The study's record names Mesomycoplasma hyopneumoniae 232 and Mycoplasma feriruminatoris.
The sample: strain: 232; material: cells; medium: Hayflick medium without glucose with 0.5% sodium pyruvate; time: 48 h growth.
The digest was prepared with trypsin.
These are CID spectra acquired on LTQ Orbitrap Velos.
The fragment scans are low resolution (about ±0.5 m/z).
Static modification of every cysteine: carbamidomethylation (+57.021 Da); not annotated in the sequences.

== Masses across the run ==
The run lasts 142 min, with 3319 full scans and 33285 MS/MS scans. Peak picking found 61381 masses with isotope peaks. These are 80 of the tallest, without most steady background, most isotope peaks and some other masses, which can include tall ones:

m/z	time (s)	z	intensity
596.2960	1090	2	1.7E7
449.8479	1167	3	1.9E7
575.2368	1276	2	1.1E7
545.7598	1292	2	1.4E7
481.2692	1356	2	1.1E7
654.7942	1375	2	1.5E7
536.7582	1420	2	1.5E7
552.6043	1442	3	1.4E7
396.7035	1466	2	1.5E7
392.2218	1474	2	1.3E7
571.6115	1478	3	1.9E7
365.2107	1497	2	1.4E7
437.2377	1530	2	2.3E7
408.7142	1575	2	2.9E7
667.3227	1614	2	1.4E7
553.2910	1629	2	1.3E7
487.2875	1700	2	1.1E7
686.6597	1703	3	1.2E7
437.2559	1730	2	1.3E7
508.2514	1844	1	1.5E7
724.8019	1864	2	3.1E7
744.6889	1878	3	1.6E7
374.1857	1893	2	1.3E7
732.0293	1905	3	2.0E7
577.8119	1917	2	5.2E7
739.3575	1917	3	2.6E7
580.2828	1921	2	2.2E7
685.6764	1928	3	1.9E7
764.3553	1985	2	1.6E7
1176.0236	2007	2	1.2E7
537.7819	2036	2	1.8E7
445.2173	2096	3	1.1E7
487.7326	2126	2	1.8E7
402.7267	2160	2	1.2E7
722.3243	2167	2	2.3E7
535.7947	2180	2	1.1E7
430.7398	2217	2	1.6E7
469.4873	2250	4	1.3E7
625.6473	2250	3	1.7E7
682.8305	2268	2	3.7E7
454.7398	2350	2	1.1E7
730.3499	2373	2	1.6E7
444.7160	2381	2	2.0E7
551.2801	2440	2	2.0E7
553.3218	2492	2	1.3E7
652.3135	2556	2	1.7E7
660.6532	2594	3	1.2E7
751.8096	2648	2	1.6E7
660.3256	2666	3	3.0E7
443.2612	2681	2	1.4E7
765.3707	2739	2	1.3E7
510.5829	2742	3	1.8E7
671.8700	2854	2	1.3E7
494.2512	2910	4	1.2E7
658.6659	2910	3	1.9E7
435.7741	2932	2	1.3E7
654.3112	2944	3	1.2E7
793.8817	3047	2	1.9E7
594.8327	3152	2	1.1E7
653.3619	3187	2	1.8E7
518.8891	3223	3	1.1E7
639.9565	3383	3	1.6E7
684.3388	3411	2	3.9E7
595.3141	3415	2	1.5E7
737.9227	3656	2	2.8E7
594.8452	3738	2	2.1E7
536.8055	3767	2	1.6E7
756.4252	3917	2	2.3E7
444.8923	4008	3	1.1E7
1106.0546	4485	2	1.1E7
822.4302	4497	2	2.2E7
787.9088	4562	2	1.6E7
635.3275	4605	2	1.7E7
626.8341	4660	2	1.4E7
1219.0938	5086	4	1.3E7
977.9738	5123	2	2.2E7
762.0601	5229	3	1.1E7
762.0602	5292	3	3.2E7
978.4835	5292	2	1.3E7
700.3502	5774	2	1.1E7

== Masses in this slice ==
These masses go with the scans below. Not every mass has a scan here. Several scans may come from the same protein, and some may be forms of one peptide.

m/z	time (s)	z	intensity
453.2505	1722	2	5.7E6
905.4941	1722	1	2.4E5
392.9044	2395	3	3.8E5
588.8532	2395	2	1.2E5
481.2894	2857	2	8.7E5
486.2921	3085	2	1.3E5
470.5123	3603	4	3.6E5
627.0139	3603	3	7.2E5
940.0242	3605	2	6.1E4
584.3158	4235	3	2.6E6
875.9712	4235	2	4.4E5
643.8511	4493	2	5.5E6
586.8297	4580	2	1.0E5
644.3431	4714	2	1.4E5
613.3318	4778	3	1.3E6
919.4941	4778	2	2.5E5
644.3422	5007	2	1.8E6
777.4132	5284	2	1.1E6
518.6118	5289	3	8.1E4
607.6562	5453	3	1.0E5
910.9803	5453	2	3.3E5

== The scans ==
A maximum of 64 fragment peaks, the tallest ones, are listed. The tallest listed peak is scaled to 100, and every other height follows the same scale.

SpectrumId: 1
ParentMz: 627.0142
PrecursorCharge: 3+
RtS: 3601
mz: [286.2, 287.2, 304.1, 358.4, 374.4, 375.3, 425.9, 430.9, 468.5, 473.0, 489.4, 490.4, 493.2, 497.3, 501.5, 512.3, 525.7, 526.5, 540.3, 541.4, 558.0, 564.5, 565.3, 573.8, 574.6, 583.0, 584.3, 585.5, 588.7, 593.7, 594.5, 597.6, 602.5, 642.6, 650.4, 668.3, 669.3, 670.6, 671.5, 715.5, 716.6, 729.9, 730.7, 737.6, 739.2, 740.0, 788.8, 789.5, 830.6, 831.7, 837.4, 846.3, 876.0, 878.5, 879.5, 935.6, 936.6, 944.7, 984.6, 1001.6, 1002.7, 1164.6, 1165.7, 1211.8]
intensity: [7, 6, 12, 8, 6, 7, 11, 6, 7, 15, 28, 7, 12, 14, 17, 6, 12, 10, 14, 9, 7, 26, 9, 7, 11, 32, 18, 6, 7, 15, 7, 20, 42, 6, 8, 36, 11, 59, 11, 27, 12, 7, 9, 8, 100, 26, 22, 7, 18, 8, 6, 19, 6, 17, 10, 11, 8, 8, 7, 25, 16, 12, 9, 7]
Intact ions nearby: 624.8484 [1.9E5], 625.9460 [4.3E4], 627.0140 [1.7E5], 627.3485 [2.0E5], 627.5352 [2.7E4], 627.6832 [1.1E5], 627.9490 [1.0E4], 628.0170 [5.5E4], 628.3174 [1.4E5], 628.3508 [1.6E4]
Best match: TSDVHGAPLGNDILTLKK, firm
Protein: transketolase (tktA, Q600M4, Mesomycoplasma hyopneumoniae)
Fragment matches:
m/z 489.4: y4
m/z 602.5: y5
m/z 715.5: y6
m/z 358.4: y6 2+
m/z 830.6: y7
m/z 944.7: y8
m/z 473.0: y8 2+
m/z 1001.6: y9
m/z 501.5: y9 2+
m/z 558.0: y10 2+
m/z 1211.8: y11
m/z 670.6: y13 2+
m/z 739.2: y14 2+
m/z 788.8: y15 2+
m/z 846.3: y16 2+
m/z 564.5: y16 3+
m/z 593.7: y17 3+
m/z 304.1: b3
m/z 540.3: b5
m/z 668.3: b7
m/z 878.5: b9
m/z 935.6: b10
m/z 468.5: b10 2+
m/z 1164.6: b12
m/z 583.0: b12 2+
m/z 984.6: y9-NH3
m/z 597.6: y11-H2O 2+
m/z 286.2: b3-H2O
m/z 650.4: b7-H2O
m/z 430.9: b9-H2O 2+
m/z 573.8: b12-H2O 2+
m/z 737.6: b15-H2O 2+
m/z 375.3: a4
m/z 512.3: a5
m/z 490.4: y4 isotope
m/z 669.3: b7 isotope
m/z 716.6: y6 isotope
m/z 831.7: y7 isotope
m/z 879.5: b9 isotope
m/z 936.6: b10 isotope
m/z 1002.7: y9 isotope
m/z 1165.7: b12 isotope

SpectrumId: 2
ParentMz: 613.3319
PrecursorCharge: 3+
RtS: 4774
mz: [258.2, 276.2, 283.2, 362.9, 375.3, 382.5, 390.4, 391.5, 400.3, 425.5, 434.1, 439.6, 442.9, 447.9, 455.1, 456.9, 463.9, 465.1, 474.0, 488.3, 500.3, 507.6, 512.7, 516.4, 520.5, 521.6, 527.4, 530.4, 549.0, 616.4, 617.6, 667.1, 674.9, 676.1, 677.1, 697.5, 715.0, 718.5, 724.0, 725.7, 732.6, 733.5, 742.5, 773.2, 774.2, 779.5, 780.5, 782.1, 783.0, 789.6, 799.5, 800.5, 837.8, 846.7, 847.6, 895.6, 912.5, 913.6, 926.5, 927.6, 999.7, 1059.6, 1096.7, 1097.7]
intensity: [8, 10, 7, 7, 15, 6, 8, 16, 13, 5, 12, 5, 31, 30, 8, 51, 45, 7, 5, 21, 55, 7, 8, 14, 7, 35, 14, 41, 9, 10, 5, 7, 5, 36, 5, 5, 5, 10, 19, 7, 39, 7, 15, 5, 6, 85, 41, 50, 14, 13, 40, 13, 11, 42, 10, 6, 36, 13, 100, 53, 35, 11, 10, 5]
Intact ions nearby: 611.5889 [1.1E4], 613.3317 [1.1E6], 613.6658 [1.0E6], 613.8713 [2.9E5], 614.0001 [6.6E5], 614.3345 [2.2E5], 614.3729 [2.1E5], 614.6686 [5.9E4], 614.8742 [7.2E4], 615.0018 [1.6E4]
Best match: QRIESQGLFYQLVEK, firm
Protein: transketolase (tktA, Q600M4, Mesomycoplasma hyopneumoniae)
Fragment matches:
m/z 276.2: y2
m/z 375.3: y3
m/z 488.3: y4
m/z 616.4: y5
m/z 779.5: y6
m/z 390.4: y6 2+
m/z 926.5: y7
m/z 463.9: y7 2+
m/z 520.5: y8 2+
m/z 1096.7: y9
m/z 549.0: y9 2+
m/z 527.4: b4
m/z 742.5: b6
m/z 799.5: b7
m/z 400.3: b7 2+
m/z 912.5: b8
m/z 456.9: b8 2+
m/z 1059.6: b9
m/z 530.4: b9 2+
m/z 676.1: b11 2+
m/z 732.6: b12 2+
m/z 782.1: b13 2+
m/z 846.7: b14 2+
m/z 258.2: y2-H2O
m/z 895.6: b8-NH3
m/z 447.9: b8-H2O 2+
m/z 773.2: b13-H2O 2+
m/z 617.6: y5 isotope
m/z 780.5: y6 isotope
m/z 800.5: b7 isotope
m/z 913.6: b8 isotope
m/z 927.6: y7 isotope
m/z 1097.7: y9 isotope

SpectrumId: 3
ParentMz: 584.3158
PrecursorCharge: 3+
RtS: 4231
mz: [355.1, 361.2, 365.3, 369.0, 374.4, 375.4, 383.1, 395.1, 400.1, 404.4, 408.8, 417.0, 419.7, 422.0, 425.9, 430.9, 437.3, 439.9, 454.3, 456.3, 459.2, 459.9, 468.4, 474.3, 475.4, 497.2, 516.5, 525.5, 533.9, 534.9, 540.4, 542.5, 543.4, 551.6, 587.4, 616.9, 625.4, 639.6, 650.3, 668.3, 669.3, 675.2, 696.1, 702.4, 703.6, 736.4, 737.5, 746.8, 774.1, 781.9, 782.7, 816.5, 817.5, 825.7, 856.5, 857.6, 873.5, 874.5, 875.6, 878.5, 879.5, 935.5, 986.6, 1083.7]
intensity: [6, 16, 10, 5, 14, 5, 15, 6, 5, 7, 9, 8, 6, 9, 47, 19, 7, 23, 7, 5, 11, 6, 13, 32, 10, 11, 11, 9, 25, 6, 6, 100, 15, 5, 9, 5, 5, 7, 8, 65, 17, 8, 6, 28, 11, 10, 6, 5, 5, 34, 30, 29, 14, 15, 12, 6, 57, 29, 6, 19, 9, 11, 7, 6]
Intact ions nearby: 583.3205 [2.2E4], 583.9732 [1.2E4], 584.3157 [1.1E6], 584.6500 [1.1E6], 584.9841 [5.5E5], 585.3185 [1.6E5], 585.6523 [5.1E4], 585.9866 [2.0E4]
Compared with scan 1, the neutral mass is about 128.10 Da lighter. The peaks in common include scan 1's b5, b7, b9, b10 and b10 2+. Moved by the same mass: scan 1's y4 to 361.2 (y3 here), y5 to 474.3 (y4 here), y6 to 587.4 (y5 here), y7 to 702.4 (y6 here), y8 to 816.5 (y7 here).
Best match: TSDVHGAPLGNDILTLK, firm
Protein: transketolase (tktA, Q600M4, Mesomycoplasma hyopneumoniae)
Fragment matches:
m/z 361.2: y3
m/z 474.3: y4
m/z 587.4: y5
m/z 702.4: y6
m/z 816.5: y7
m/z 408.8: y7 2+
m/z 873.5: y8
m/z 437.3: y8 2+
m/z 986.6: y9
m/z 1083.7: y10
m/z 542.5: y10 2+
m/z 675.2: y13 2+
m/z 781.9: y15 2+
m/z 825.7: y16 2+
m/z 540.4: b5
m/z 668.3: b7
m/z 383.1: b8 2+
m/z 878.5: b9
m/z 439.9: b9 2+
m/z 935.5: b10
m/z 468.4: b10 2+
m/z 525.5: b11 2+
m/z 696.1: b14 2+
m/z 456.3: y4-H2O
m/z 856.5: y8-NH3
m/z 650.3: b7-H2O
m/z 374.4: b8-H2O 2+
m/z 430.9: b9-H2O 2+
m/z 459.2: b10-H2O 2+
m/z 475.4: y4 isotope
m/z 669.3: b7 isotope
m/z 703.6: y6 isotope
m/z 817.5: y7 isotope
m/z 857.6: y8-NH3 isotope
m/z 874.5: y8 isotope
m/z 879.5: b9 isotope

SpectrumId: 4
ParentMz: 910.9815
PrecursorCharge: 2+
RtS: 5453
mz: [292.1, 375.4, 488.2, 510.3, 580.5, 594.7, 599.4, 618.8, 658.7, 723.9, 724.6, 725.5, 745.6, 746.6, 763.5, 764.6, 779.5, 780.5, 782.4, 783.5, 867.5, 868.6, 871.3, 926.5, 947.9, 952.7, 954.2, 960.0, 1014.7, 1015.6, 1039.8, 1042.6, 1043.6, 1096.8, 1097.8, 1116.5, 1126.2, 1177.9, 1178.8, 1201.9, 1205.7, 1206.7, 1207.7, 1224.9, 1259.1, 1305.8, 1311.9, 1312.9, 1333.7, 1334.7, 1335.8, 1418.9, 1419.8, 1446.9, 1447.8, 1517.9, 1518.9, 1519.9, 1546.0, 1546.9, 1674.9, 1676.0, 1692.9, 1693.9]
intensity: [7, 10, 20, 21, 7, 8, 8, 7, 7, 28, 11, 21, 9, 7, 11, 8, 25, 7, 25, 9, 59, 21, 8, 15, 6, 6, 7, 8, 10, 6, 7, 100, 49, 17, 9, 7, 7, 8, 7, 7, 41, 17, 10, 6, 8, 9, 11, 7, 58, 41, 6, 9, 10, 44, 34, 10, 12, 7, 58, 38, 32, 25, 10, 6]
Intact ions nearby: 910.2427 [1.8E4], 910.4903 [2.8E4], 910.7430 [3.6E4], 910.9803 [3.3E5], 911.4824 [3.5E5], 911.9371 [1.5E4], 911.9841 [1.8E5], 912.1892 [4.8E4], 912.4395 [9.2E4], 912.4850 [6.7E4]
Compared with scan 2, this peptide measures about 17.03 Da lighter. Recurring here: that scan's y3, y4, y6, y7 and y9. Moved by the same mass, divided by the ion's charge: scan 2's b4 to 510.3, b6 to 725.5, b7 to 782.4, b9 to 1042.6, b12 2+ to 723.9.
Best match: [Gln->pyro-Glu]-QRIESQGLFYQLVEK, firm
Protein: transketolase (tktA, Q600M4, Mesomycoplasma hyopneumoniae)
Fragment matches:
m/z 375.4: y3
m/z 488.2: y4
m/z 779.5: y6
m/z 926.5: y7
m/z 1039.8: y8
m/z 1096.8: y9
m/z 1311.9: y11
m/z 510.3: b4
m/z 725.5: b6
m/z 782.4: b7
m/z 1042.6: b9
m/z 1205.7: b10
m/z 1333.7: b11
m/z 1446.9: b12
m/z 723.9: b12 2+
m/z 1546.0: b13
m/z 1674.9: b14
m/z 599.4: y5-NH3
m/z 1692.9: y14-NH3
m/z 580.5: b5-NH3
m/z 867.5: a8
m/z 1517.9: a13
m/z 780.5: y6 isotope
m/z 783.5: b7 isotope
m/z 1043.6: b9 isotope
m/z 1097.8: y9 isotope
m/z 1312.9: y11 isotope
m/z 1334.7: b11 isotope
m/z 1447.8: b12 isotope
m/z 1546.9: b13 isotope
m/z 1676.0: b14 isotope
m/z 1693.9: y14-NH3 isotope

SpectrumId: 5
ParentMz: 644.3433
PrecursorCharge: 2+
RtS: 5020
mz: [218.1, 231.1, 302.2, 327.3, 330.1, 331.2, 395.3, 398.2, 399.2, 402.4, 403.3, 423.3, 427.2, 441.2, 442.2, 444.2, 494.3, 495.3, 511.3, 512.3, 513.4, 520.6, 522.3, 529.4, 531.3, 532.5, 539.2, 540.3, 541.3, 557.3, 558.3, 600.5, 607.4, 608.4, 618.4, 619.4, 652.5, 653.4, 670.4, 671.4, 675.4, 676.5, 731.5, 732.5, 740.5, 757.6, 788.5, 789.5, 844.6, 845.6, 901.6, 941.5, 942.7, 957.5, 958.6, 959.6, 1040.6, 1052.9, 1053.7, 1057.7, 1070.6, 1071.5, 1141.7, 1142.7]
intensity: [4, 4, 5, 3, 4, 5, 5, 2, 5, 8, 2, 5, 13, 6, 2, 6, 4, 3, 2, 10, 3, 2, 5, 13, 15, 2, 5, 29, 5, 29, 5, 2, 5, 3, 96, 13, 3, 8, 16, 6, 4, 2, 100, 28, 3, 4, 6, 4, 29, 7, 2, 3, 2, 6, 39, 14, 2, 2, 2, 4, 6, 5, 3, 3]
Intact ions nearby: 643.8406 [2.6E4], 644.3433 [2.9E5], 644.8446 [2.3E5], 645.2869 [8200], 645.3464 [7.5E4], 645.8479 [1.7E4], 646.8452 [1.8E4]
Best match: N[Deamidated]DVNLISEAIAK, good
Protein: transketolase (tktA, Q600M4, Mesomycoplasma hyopneumoniae)
Fragment matches:
m/z 218.1: y2
m/z 331.2: y3
m/z 402.4: y4
m/z 531.3: y5
m/z 618.4: y6
m/z 731.5: y7
m/z 844.6: y8
m/z 958.6: y9
m/z 1057.7: y10
m/z 231.1: b2
m/z 330.1: b3
m/z 444.2: b4
m/z 557.3: b5
m/z 670.4: b6
m/z 757.6: b7
m/z 957.5: b9
m/z 1070.6: b10
m/z 1141.7: b11
m/z 600.5: y6-H2O
m/z 941.5: y9-NH3
m/z 1040.6: y10-NH3
m/z 427.2: b4-NH3
m/z 540.3: b5-NH3
m/z 653.4: b6-NH3
m/z 302.2: a3
m/z 529.4: y10 2+ or a5
m/z 403.3: y4 isotope
m/z 532.5: y5 isotope
m/z 541.3: b5-NH3 isotope
m/z 558.3: b5 isotope
m/z 619.4: y6 isotope
m/z 671.4: b6 isotope
m/z 732.5: y7 isotope
m/z 845.6: y8 isotope
m/z 959.6: y9 isotope
m/z 1071.5: b10 isotope
m/z 1142.7: b11 isotope

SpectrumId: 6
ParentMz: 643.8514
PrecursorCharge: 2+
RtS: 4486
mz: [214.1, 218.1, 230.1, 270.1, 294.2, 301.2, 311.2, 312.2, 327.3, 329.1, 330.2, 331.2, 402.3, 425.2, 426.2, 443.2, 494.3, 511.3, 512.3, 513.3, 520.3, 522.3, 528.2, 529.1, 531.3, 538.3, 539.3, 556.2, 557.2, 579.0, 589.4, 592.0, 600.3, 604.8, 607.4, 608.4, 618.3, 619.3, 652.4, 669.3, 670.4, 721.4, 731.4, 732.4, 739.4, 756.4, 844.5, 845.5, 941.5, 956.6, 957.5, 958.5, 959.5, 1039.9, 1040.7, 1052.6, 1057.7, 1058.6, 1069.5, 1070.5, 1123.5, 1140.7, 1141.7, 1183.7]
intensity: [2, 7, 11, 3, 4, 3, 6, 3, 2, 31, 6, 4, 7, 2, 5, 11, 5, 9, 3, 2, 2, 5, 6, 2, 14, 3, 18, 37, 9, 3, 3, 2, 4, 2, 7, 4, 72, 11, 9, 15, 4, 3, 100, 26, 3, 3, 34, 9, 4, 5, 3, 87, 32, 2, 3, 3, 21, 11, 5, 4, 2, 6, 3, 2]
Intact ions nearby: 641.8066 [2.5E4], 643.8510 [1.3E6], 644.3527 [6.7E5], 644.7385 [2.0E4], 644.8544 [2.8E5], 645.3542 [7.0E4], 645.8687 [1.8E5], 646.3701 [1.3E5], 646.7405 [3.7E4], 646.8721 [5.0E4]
Compared with scan 5, this peptide measures about 0.98 Da lighter. The peaks in common include scan 5's y3, y4, y5, y6, y7, y8, y9 and y10.
Best match: NDVNLISEAIAK, firm
Protein: transketolase (tktA, Q600M4, Mesomycoplasma hyopneumoniae)
Fragment matches:
m/z 218.1: y2
m/z 331.2: y3
m/z 402.3: y4
m/z 531.3: y5
m/z 618.3: y6
m/z 731.4: y7
m/z 844.5: y8
m/z 958.5: y9
m/z 1057.7: y10
m/z 230.1: b2
m/z 329.1: b3
m/z 443.2: b4
m/z 556.2: b5
m/z 669.3: b6
m/z 756.4: b7
m/z 956.6: b9
m/z 1069.5: b10
m/z 600.3: y6-H2O
m/z 941.5: y9-NH3
m/z 311.2: b3-H2O
m/z 425.2: b4-H2O
m/z 426.2: b4-NH3
m/z 538.3: b5-H2O
m/z 539.3: b5-NH3
m/z 652.4: b6-NH3
m/z 739.4: b7-NH3
m/z 1052.6: b10-NH3
m/z 1123.5: b11-NH3
m/z 528.2: a5
m/z 557.2: b5 isotope
m/z 619.3: y6 isotope
m/z 670.4: b6 isotope
m/z 732.4: y7 isotope
m/z 845.5: y8 isotope
m/z 957.5: b9 isotope
m/z 959.5: y9 isotope
m/z 1058.6: y10 isotope
m/z 1070.5: b10 isotope

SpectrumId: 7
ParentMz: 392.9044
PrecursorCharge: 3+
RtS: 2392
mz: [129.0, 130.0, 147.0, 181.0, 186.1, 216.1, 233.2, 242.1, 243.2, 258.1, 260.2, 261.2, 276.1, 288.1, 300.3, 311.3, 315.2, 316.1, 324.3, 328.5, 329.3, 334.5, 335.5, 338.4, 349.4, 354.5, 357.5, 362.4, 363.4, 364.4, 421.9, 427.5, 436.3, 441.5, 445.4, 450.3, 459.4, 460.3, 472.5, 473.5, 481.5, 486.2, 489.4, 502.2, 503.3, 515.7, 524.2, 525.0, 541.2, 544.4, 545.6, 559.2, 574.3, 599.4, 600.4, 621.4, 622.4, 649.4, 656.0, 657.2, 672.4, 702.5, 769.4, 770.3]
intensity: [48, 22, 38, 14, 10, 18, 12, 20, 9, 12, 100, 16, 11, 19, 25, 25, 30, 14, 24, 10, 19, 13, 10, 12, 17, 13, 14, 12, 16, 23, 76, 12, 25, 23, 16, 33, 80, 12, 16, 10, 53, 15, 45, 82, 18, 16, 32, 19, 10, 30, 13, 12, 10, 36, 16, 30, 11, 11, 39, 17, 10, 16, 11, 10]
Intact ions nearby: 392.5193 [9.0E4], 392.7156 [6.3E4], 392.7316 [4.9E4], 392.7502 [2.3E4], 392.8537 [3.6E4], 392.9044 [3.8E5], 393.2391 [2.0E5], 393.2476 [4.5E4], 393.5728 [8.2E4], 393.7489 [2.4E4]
Best match: SKKPSFIEIK, good
Protein: transketolase (tktA, Q600M4, Mesomycoplasma hyopneumoniae)
Fragment matches:
m/z 147.0: y1
m/z 260.2: y2
m/z 502.2: y4
m/z 649.4: y5
m/z 481.5: y8 2+
m/z 216.1: b2
m/z 338.4: b6 2+
m/z 459.4: b8 2+
m/z 515.7: b9 2+
m/z 129.0: y1-H2O
m/z 242.1: y2-H2O
m/z 450.3: b8-H2O 2+
m/z 503.3: y4 isotope

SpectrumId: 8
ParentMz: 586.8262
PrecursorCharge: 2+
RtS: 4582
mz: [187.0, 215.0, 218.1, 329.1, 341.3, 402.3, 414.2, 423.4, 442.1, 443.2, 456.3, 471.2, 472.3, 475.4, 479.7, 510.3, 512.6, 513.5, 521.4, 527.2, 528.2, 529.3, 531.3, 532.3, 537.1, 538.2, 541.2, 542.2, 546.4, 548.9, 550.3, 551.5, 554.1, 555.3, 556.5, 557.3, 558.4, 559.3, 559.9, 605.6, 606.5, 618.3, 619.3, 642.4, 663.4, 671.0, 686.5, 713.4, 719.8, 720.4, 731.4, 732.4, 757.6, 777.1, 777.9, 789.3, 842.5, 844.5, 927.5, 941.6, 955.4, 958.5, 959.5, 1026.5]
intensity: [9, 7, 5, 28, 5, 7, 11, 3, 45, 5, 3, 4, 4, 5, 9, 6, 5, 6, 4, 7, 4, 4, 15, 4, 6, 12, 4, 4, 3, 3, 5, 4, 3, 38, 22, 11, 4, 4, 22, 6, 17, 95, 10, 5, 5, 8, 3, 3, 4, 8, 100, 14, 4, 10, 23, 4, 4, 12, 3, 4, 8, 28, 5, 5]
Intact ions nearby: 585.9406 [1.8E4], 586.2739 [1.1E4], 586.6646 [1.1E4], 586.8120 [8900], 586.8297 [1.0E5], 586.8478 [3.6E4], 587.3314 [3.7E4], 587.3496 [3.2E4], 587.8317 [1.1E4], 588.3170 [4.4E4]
Compared with scan 6, this peptide measures about 114.05 Da lighter. Recurring here: that scan's y2, y4, y5, y6, y7, y8 and y9. Moved by the same mass: scan 6's b3 to 215.0 (b2 here), b4 to 329.1 (b3 here), b5 to 442.1 (b4 here), b6 to 555.3 (b5 here), b7 to 642.4 (b6 here).
Best match: DVNLISEAIAK, firm
Protein: transketolase (tktA, Q600M4, Mesomycoplasma hyopneumoniae)
Fragment matches:
m/z 218.1: y2
m/z 402.3: y4
m/z 531.3: y5
m/z 618.3: y6
m/z 731.4: y7
m/z 844.5: y8
m/z 958.5: y9
m/z 479.7: y9 2+
m/z 215.0: b2
m/z 329.1: b3
m/z 442.1: b4
m/z 555.3: b5
m/z 642.4: b6
m/z 955.4: b9
m/z 1026.5: b10
m/z 713.4: y7-H2O
m/z 538.2: b5-NH3
m/z 187.0: a2
m/z 414.2: a4
m/z 527.2: a5
m/z 927.5: a9
m/z 443.2: b4 isotope
m/z 532.3: y5 isotope
m/z 619.3: y6 isotope
m/z 732.4: y7 isotope
m/z 959.5: y9 isotope

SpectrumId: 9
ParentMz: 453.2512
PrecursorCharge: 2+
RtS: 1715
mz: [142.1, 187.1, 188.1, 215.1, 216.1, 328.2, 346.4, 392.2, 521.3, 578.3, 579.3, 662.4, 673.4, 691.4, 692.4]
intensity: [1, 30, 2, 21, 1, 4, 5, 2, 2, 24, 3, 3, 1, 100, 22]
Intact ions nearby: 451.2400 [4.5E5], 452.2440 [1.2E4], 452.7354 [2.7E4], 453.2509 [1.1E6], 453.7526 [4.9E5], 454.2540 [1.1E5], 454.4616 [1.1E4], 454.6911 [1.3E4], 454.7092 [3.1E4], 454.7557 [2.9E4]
Best match: TIIGEGTSK, firm
Protein: transketolase (tktA, Q600M4, Mesomycoplasma hyopneumoniae)
Fragment matches:
m/z 392.2: y4
m/z 521.3: y5
m/z 578.3: y6
m/z 691.4: y7
m/z 346.4: y7 2+
m/z 215.1: b2
m/z 328.2: b3
m/z 673.4: y7-H2O
m/z 187.1: a2
m/z 579.3: y6 isotope
m/z 692.4: y7 isotope

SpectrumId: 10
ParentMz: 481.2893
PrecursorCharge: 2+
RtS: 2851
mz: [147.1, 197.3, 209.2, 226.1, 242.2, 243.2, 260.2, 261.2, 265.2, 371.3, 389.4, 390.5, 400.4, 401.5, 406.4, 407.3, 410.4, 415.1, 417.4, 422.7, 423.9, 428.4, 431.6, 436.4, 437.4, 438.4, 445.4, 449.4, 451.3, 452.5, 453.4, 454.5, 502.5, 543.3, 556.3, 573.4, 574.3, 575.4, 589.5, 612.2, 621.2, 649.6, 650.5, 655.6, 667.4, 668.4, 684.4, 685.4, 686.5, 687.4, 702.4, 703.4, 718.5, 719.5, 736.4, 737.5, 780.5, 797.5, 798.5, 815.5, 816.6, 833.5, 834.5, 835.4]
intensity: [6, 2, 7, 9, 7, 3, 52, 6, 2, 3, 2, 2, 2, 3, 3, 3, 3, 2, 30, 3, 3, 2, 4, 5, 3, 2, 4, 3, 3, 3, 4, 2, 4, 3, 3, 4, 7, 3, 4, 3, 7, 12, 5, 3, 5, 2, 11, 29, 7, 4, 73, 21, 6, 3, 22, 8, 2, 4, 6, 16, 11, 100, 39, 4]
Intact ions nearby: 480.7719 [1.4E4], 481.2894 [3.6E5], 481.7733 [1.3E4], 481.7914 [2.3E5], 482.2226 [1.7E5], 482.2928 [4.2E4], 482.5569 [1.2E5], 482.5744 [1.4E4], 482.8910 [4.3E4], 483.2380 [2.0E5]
Compared with scan 7, this peptide measures about 215.13 Da lighter. Shared peaks include that scan's y1, y2 and y5.
Best match: KPSFIEIK, firm
Protein: transketolase (tktA, Q600M4, Mesomycoplasma hyopneumoniae)
Fragment matches:
m/z 147.1: y1
m/z 260.2: y2
m/z 389.4: y3
m/z 649.6: y5
m/z 736.4: y6
m/z 833.5: y7
m/z 417.4: y7 2+
m/z 226.1: b2
m/z 573.4: b5
m/z 702.4: b6
m/z 815.5: b7
m/z 242.2: y2-H2O
m/z 371.3: y3-H2O
m/z 718.5: y6-H2O
m/z 209.2: b2-NH3
m/z 556.3: b5-NH3
m/z 684.4: b6-H2O
m/z 685.4: b6-NH3
m/z 797.5: b7-H2O
m/z 798.5: b7-NH3
m/z 650.5: y5 isotope
m/z 686.5: b6-NH3 isotope
m/z 703.4: b6 isotope
m/z 737.5: y6 isotope
m/z 834.5: y7 isotope

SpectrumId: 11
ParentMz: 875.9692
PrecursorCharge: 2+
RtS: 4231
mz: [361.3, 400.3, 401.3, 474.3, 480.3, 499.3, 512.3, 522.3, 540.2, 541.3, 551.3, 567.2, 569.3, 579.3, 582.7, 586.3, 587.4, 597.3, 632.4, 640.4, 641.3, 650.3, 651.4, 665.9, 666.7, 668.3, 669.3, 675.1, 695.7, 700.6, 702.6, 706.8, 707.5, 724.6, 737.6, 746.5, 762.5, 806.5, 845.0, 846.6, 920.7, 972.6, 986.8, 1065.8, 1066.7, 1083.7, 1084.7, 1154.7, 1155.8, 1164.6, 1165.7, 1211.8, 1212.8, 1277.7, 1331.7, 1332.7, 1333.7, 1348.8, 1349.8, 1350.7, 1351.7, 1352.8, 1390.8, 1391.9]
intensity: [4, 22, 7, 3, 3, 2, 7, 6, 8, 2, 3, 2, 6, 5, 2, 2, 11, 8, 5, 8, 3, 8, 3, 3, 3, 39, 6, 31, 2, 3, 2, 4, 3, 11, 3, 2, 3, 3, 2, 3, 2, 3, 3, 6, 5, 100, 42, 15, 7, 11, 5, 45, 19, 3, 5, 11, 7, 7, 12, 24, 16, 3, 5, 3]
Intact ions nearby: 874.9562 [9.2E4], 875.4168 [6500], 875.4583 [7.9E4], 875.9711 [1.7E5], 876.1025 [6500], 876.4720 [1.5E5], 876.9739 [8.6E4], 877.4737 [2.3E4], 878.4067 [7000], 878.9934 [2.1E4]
Same neutral mass as scan 3, at another charge and at about the same time. Shared peaks include that scan's b7, y3, y4, y5, y6, y9, y10 and y13 2+.
Best match: TSDVHGAPLGNDILTLK, firm
Protein: transketolase (tktA, Q600M4, Mesomycoplasma hyopneumoniae)
Fragment matches:
m/z 361.3: y3
m/z 474.3: y4
m/z 587.4: y5
m/z 702.6: y6
m/z 986.8: y9
m/z 1083.7: y10
m/z 1154.7: y11
m/z 1211.8: y12
m/z 1348.8: y13
m/z 675.1: y13 2+
m/z 724.6: y14 2+
m/z 540.2: b5
m/z 597.3: b6
m/z 668.3: b7
m/z 1164.6: b12
m/z 1277.7: b13
m/z 1390.8: b14
m/z 1065.8: y10-H2O
m/z 1331.7: y13-NH3
m/z 522.3: b5-H2O
m/z 579.3: b6-H2O
m/z 650.3: b7-H2O
m/z 512.3: a5
m/z 569.3: a6
m/z 640.4: a7
m/z 541.3: b5 isotope
m/z 669.3: b7 isotope
m/z 1084.7: y10 isotope
m/z 1155.8: y11 isotope
m/z 1165.7: b12 isotope
m/z 1212.8: y12 isotope
m/z 1391.9: b14 isotope

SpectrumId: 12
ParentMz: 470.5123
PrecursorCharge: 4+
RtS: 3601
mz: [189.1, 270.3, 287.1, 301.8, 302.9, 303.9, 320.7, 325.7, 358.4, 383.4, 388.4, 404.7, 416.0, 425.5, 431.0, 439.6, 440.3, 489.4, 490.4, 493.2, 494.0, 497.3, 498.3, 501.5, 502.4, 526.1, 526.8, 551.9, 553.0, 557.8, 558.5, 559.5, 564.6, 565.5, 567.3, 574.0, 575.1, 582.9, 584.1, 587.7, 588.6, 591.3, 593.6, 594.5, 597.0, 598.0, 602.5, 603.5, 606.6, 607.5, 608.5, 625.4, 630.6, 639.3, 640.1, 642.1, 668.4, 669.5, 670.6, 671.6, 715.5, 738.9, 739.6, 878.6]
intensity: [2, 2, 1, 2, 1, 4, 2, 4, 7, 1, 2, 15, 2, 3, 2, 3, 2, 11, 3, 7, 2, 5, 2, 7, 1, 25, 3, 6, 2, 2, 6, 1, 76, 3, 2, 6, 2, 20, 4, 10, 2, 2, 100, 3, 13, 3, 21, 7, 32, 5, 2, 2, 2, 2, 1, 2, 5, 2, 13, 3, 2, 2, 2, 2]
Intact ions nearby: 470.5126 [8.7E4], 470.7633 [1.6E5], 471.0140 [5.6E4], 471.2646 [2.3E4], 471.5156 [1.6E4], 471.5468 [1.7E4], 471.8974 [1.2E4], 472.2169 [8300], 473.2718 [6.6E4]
Same neutral mass as scan 1, at another charge and at about the same time. The peaks in common include scan 1's y5, y6, y9 2+, y10 2+, y13 2+, y14 2+, y16 3+ and y17 3+.
Best match: TSDVHGAPLGNDILTLKK, firm
Protein: transketolase (tktA, Q600M4, Mesomycoplasma hyopneumoniae)
Fragment matches:
m/z 388.4: y3
m/z 489.4: y4
m/z 602.5: y5
m/z 715.5: y6
m/z 501.5: y9 2+
m/z 557.8: y10 2+
m/z 606.6: y11 2+
m/z 404.7: y11 3+
m/z 670.6: y13 2+
m/z 738.9: y14 2+
m/z 526.1: y15 3+
m/z 564.6: y16 3+
m/z 593.6: y17 3+
m/z 668.4: b7
m/z 582.9: b12 2+
m/z 490.4: y4 isotope
m/z 603.5: y5 isotope
m/z 669.5: b7 isotope

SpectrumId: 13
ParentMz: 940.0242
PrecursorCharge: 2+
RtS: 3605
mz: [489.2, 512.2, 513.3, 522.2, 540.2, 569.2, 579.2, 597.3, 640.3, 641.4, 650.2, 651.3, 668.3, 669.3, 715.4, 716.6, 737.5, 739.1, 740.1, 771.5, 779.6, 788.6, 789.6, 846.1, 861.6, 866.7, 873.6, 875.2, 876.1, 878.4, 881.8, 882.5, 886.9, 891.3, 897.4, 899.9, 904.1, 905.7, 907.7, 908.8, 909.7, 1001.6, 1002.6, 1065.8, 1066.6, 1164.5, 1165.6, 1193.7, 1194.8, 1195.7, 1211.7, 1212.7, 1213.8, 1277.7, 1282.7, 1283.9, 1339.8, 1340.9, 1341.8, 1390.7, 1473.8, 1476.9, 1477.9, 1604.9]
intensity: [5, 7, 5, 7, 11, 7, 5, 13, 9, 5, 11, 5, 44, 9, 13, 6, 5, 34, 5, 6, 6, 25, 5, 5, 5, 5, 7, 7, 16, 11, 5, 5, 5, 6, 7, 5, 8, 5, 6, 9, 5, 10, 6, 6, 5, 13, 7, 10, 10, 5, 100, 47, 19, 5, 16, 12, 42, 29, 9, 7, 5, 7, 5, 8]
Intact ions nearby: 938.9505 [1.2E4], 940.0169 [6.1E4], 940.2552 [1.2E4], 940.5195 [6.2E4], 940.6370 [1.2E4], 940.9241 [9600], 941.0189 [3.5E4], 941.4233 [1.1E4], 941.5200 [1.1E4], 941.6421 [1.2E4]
The same neutral mass as scan 1, at another charge and at about the same time. Shared peaks include that scan's b12, y4, y6, y9, y11, y14 2+, y15 2+ and y16 2+.
Best match: TSDVHGAPLGNDILTLKK, good
Protein: transketolase (tktA, Q600M4, Mesomycoplasma hyopneumoniae)
Fragment matches:
m/z 489.2: y4
m/z 715.4: y6
m/z 1001.6: y9
m/z 1211.7: y11
m/z 1282.7: y12
m/z 1339.8: y13
m/z 1476.9: y14
m/z 739.1: y14 2+
m/z 788.6: y15 2+
m/z 846.1: y16 2+
m/z 540.2: b5
m/z 597.3: b6
m/z 668.3: b7
m/z 878.4: b9
m/z 1164.5: b12
m/z 1277.7: b13
m/z 1390.7: b14
m/z 1604.9: b16
m/z 1193.7: y11-H2O
m/z 522.2: b5-H2O
m/z 579.2: b6-H2O
m/z 650.2: b7-H2O
m/z 1473.8: b15-H2O
m/z 512.2: a5
m/z 569.2: a6
m/z 640.3: a7
m/z 651.3: b7-H2O isotope
m/z 669.3: b7 isotope
m/z 716.6: y6 isotope
m/z 1002.6: y9 isotope
m/z 1165.6: b12 isotope
m/z 1212.7: y11 isotope
m/z 1283.9: y12 isotope
m/z 1340.9: y13 isotope
m/z 1477.9: y14 isotope

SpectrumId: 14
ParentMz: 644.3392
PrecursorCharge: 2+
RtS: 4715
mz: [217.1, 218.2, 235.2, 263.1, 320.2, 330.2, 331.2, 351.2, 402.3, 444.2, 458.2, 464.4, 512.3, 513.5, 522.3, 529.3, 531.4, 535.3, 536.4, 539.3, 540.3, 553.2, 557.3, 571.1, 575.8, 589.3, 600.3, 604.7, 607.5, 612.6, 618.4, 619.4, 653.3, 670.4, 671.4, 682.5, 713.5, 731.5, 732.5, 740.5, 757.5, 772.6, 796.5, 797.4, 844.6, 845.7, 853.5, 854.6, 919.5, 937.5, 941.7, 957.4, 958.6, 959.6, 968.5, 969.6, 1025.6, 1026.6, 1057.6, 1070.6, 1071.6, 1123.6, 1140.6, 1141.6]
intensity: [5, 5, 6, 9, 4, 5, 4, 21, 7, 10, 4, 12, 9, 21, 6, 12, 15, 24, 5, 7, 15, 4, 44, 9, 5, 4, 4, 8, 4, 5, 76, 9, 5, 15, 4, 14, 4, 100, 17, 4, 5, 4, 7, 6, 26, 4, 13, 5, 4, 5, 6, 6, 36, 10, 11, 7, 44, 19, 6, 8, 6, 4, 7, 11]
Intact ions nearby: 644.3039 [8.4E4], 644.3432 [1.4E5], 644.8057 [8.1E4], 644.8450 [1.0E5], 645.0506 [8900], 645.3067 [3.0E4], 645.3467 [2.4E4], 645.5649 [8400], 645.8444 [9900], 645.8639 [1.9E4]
The same precursor as scan 5, but 5 min earlier. The peaks in common include that scan's y2, y4, y5, y6, y7, y8, y9 and y10.
Best match: N[Deamidated]DVNLISEAIAK, firm
Protein: transketolase (tktA, Q600M4, Mesomycoplasma hyopneumoniae)
Fragment matches:
m/z 218.2: y2
m/z 402.3: y4
m/z 531.4: y5
m/z 618.4: y6
m/z 731.5: y7
m/z 844.6: y8
m/z 958.6: y9
m/z 1057.6: y10
m/z 330.2: b3
m/z 444.2: b4
m/z 557.3: b5
m/z 670.4: b6
m/z 757.5: b7
m/z 957.4: b9
m/z 1070.6: b10
m/z 1141.6: b11
m/z 600.3: y6-H2O
m/z 713.5: y7-H2O
m/z 539.3: b5-H2O
m/z 540.3: b5-NH3
m/z 653.3: b6-NH3
m/z 740.5: b7-NH3
m/z 1123.6: b11-H2O
m/z 529.3: a5
m/z 619.4: y6 isotope
m/z 671.4: b6 isotope
m/z 732.5: y7 isotope
m/z 845.7: y8 isotope
m/z 959.6: y9 isotope
m/z 1071.6: b10 isotope

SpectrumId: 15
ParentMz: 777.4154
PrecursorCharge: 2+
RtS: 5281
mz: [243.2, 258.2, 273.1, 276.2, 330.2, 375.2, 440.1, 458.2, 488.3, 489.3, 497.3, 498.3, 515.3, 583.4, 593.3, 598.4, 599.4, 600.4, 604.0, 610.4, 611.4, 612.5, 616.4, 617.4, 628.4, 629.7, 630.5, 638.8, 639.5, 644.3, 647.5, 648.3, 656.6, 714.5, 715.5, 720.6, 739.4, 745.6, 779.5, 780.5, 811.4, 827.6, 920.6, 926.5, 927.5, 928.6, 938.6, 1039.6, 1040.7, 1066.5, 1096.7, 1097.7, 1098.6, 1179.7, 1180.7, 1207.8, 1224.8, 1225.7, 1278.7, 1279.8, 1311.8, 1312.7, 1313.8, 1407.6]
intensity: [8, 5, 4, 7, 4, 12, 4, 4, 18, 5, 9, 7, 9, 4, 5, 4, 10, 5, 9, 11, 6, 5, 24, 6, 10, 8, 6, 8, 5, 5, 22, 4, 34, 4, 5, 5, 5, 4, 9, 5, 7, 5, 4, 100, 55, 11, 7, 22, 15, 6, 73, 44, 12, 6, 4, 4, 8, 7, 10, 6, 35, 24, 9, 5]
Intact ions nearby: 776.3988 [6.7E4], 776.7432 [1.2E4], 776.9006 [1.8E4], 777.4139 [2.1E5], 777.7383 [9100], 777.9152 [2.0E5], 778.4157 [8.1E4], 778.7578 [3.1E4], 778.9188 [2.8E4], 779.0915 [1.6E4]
Against scan 2, this peptide measures about 284.16 Da lighter. Recurring here: scan 2's y2, y3, y4, y5, y6, y7 and y9. Shifted by that mass: scan 2's b4 to 243.2 (b2 here), b6 to 458.2 (b4 here), b7 to 515.3 (b5 here), b8 to 628.4 (b6 here).
Best match: IESQGLFYQLVEK, firm
Protein: transketolase (tktA, Q600M4, Mesomycoplasma hyopneumoniae)
Fragment matches:
m/z 276.2: y2
m/z 375.2: y3
m/z 488.3: y4
m/z 616.4: y5
m/z 779.5: y6
m/z 926.5: y7
m/z 1039.6: y8
m/z 1096.7: y9
m/z 1224.8: y10
m/z 1311.8: y11
m/z 656.6: y11 2+
m/z 243.2: b2
m/z 330.2: b3
m/z 458.2: b4
m/z 515.3: b5
m/z 628.4: b6
m/z 938.6: b8
m/z 1066.5: b9
m/z 1179.7: b10
m/z 1278.7: b11
m/z 1407.6: b12
m/z 258.2: y2-H2O
m/z 598.4: y5-H2O
m/z 599.4: y5-NH3
m/z 1207.8: y10-NH3
m/z 604.0: y10-H2O 2+
m/z 647.5: y11-H2O 2+
m/z 440.1: b4-H2O
m/z 497.3: b5-H2O
m/z 610.4: b6-H2O
m/z 920.6: b8-H2O
m/z 489.3: y4 isotope
m/z 617.4: y5 isotope
m/z 780.5: y6 isotope
m/z 927.5: y7 isotope
m/z 1040.7: y8 isotope
m/z 1097.7: y9 isotope
m/z 1180.7: b10 isotope
m/z 1225.7: y10 isotope
m/z 1279.8: b11 isotope
m/z 1312.7: y11 isotope

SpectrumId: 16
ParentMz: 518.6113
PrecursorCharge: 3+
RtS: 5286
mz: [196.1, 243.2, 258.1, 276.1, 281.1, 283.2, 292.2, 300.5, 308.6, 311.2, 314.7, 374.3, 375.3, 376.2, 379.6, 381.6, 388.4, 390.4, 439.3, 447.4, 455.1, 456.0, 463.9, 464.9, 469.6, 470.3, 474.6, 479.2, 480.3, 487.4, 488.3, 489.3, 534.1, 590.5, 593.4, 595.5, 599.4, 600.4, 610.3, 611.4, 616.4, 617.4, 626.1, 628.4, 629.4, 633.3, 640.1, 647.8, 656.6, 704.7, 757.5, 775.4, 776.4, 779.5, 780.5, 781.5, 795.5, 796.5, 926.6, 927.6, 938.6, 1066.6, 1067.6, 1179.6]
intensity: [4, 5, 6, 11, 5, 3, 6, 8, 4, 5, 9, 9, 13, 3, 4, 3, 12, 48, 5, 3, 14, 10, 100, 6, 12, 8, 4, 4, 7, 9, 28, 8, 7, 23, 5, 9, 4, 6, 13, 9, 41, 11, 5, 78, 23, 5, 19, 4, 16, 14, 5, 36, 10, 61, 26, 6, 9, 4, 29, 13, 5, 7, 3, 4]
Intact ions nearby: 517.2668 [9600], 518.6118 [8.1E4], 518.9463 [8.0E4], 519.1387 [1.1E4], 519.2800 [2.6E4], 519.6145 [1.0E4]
Same neutral mass as scan 15, at another charge and at about the same time. The peaks in common include scan 15's b10, y2, y3, y4, y5, y6, y7 and y11 2+.
Best match: IESQGLFYQLVEK, firm
Protein: transketolase (tktA, Q600M4, Mesomycoplasma hyopneumoniae)
Fragment matches:
m/z 276.1: y2
m/z 375.3: y3
m/z 488.3: y4
m/z 616.4: y5
m/z 779.5: y6
m/z 390.4: y6 2+
m/z 926.6: y7
m/z 463.9: y7 2+
m/z 656.6: y11 2+
m/z 243.2: b2
m/z 628.4: b6
m/z 314.7: b6 2+
m/z 775.4: b7
m/z 388.4: b7 2+
m/z 938.6: b8
m/z 469.6: b8 2+
m/z 1066.6: b9
m/z 1179.6: b10
m/z 590.5: b10 2+
m/z 640.1: b11 2+
m/z 704.7: b12 2+
m/z 599.4: y5-NH3
m/z 610.3: b6-H2O
m/z 757.5: b7-H2O
m/z 376.2: y3 isotope
m/z 489.3: y4 isotope
m/z 617.4: y5 isotope
m/z 629.4: b6 isotope
m/z 776.4: b7 isotope
m/z 780.5: y6 isotope
m/z 927.6: y7 isotope
m/z 1067.6: b9 isotope

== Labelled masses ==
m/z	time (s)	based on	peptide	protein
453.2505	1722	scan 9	TIIGEGTSK	tktA
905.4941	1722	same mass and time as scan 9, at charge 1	TIIGEGTSK	tktA
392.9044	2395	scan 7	SKKPSFIEIK	tktA
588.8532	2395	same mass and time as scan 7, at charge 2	SKKPSFIEIK	tktA
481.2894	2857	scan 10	KPSFIEIK	tktA
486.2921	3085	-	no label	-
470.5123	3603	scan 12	TSDVHGAPLGNDILTLKK	tktA
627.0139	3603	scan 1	TSDVHGAPLGNDILTLKK	tktA
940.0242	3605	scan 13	TSDVHGAPLGNDILTLKK	tktA
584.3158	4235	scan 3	TSDVHGAPLGNDILTLK	tktA
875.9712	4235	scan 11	TSDVHGAPLGNDILTLK	tktA
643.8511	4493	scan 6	NDVNLISEAIAK	tktA
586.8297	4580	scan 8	DVNLISEAIAK	tktA
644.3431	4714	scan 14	N[Deamidated]DVNLISEAIAK	tktA
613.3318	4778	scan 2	QRIESQGLFYQLVEK	tktA
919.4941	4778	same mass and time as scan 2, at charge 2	QRIESQGLFYQLVEK	tktA
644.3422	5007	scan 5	N[Deamidated]DVNLISEAIAK	tktA
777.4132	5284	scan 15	IESQGLFYQLVEK	tktA
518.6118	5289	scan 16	IESQGLFYQLVEK	tktA
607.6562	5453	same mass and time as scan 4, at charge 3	[Gln->pyro-Glu]-QRIESQGLFYQLVEK	tktA
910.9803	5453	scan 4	[Gln->pyro-Glu]-QRIESQGLFYQLVEK	tktA

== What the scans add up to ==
- Scans 1, 2, 3, 4, 5, 6, 7, 8, 9, 10, 11, 12, 13, 14, 15 and 16: 9 peptides of transketolase (tktA, Q600M4, Mesomycoplasma hyopneumoniae). These scans cover residues 200-226, 230-248 and 251-268 of its 615 residues.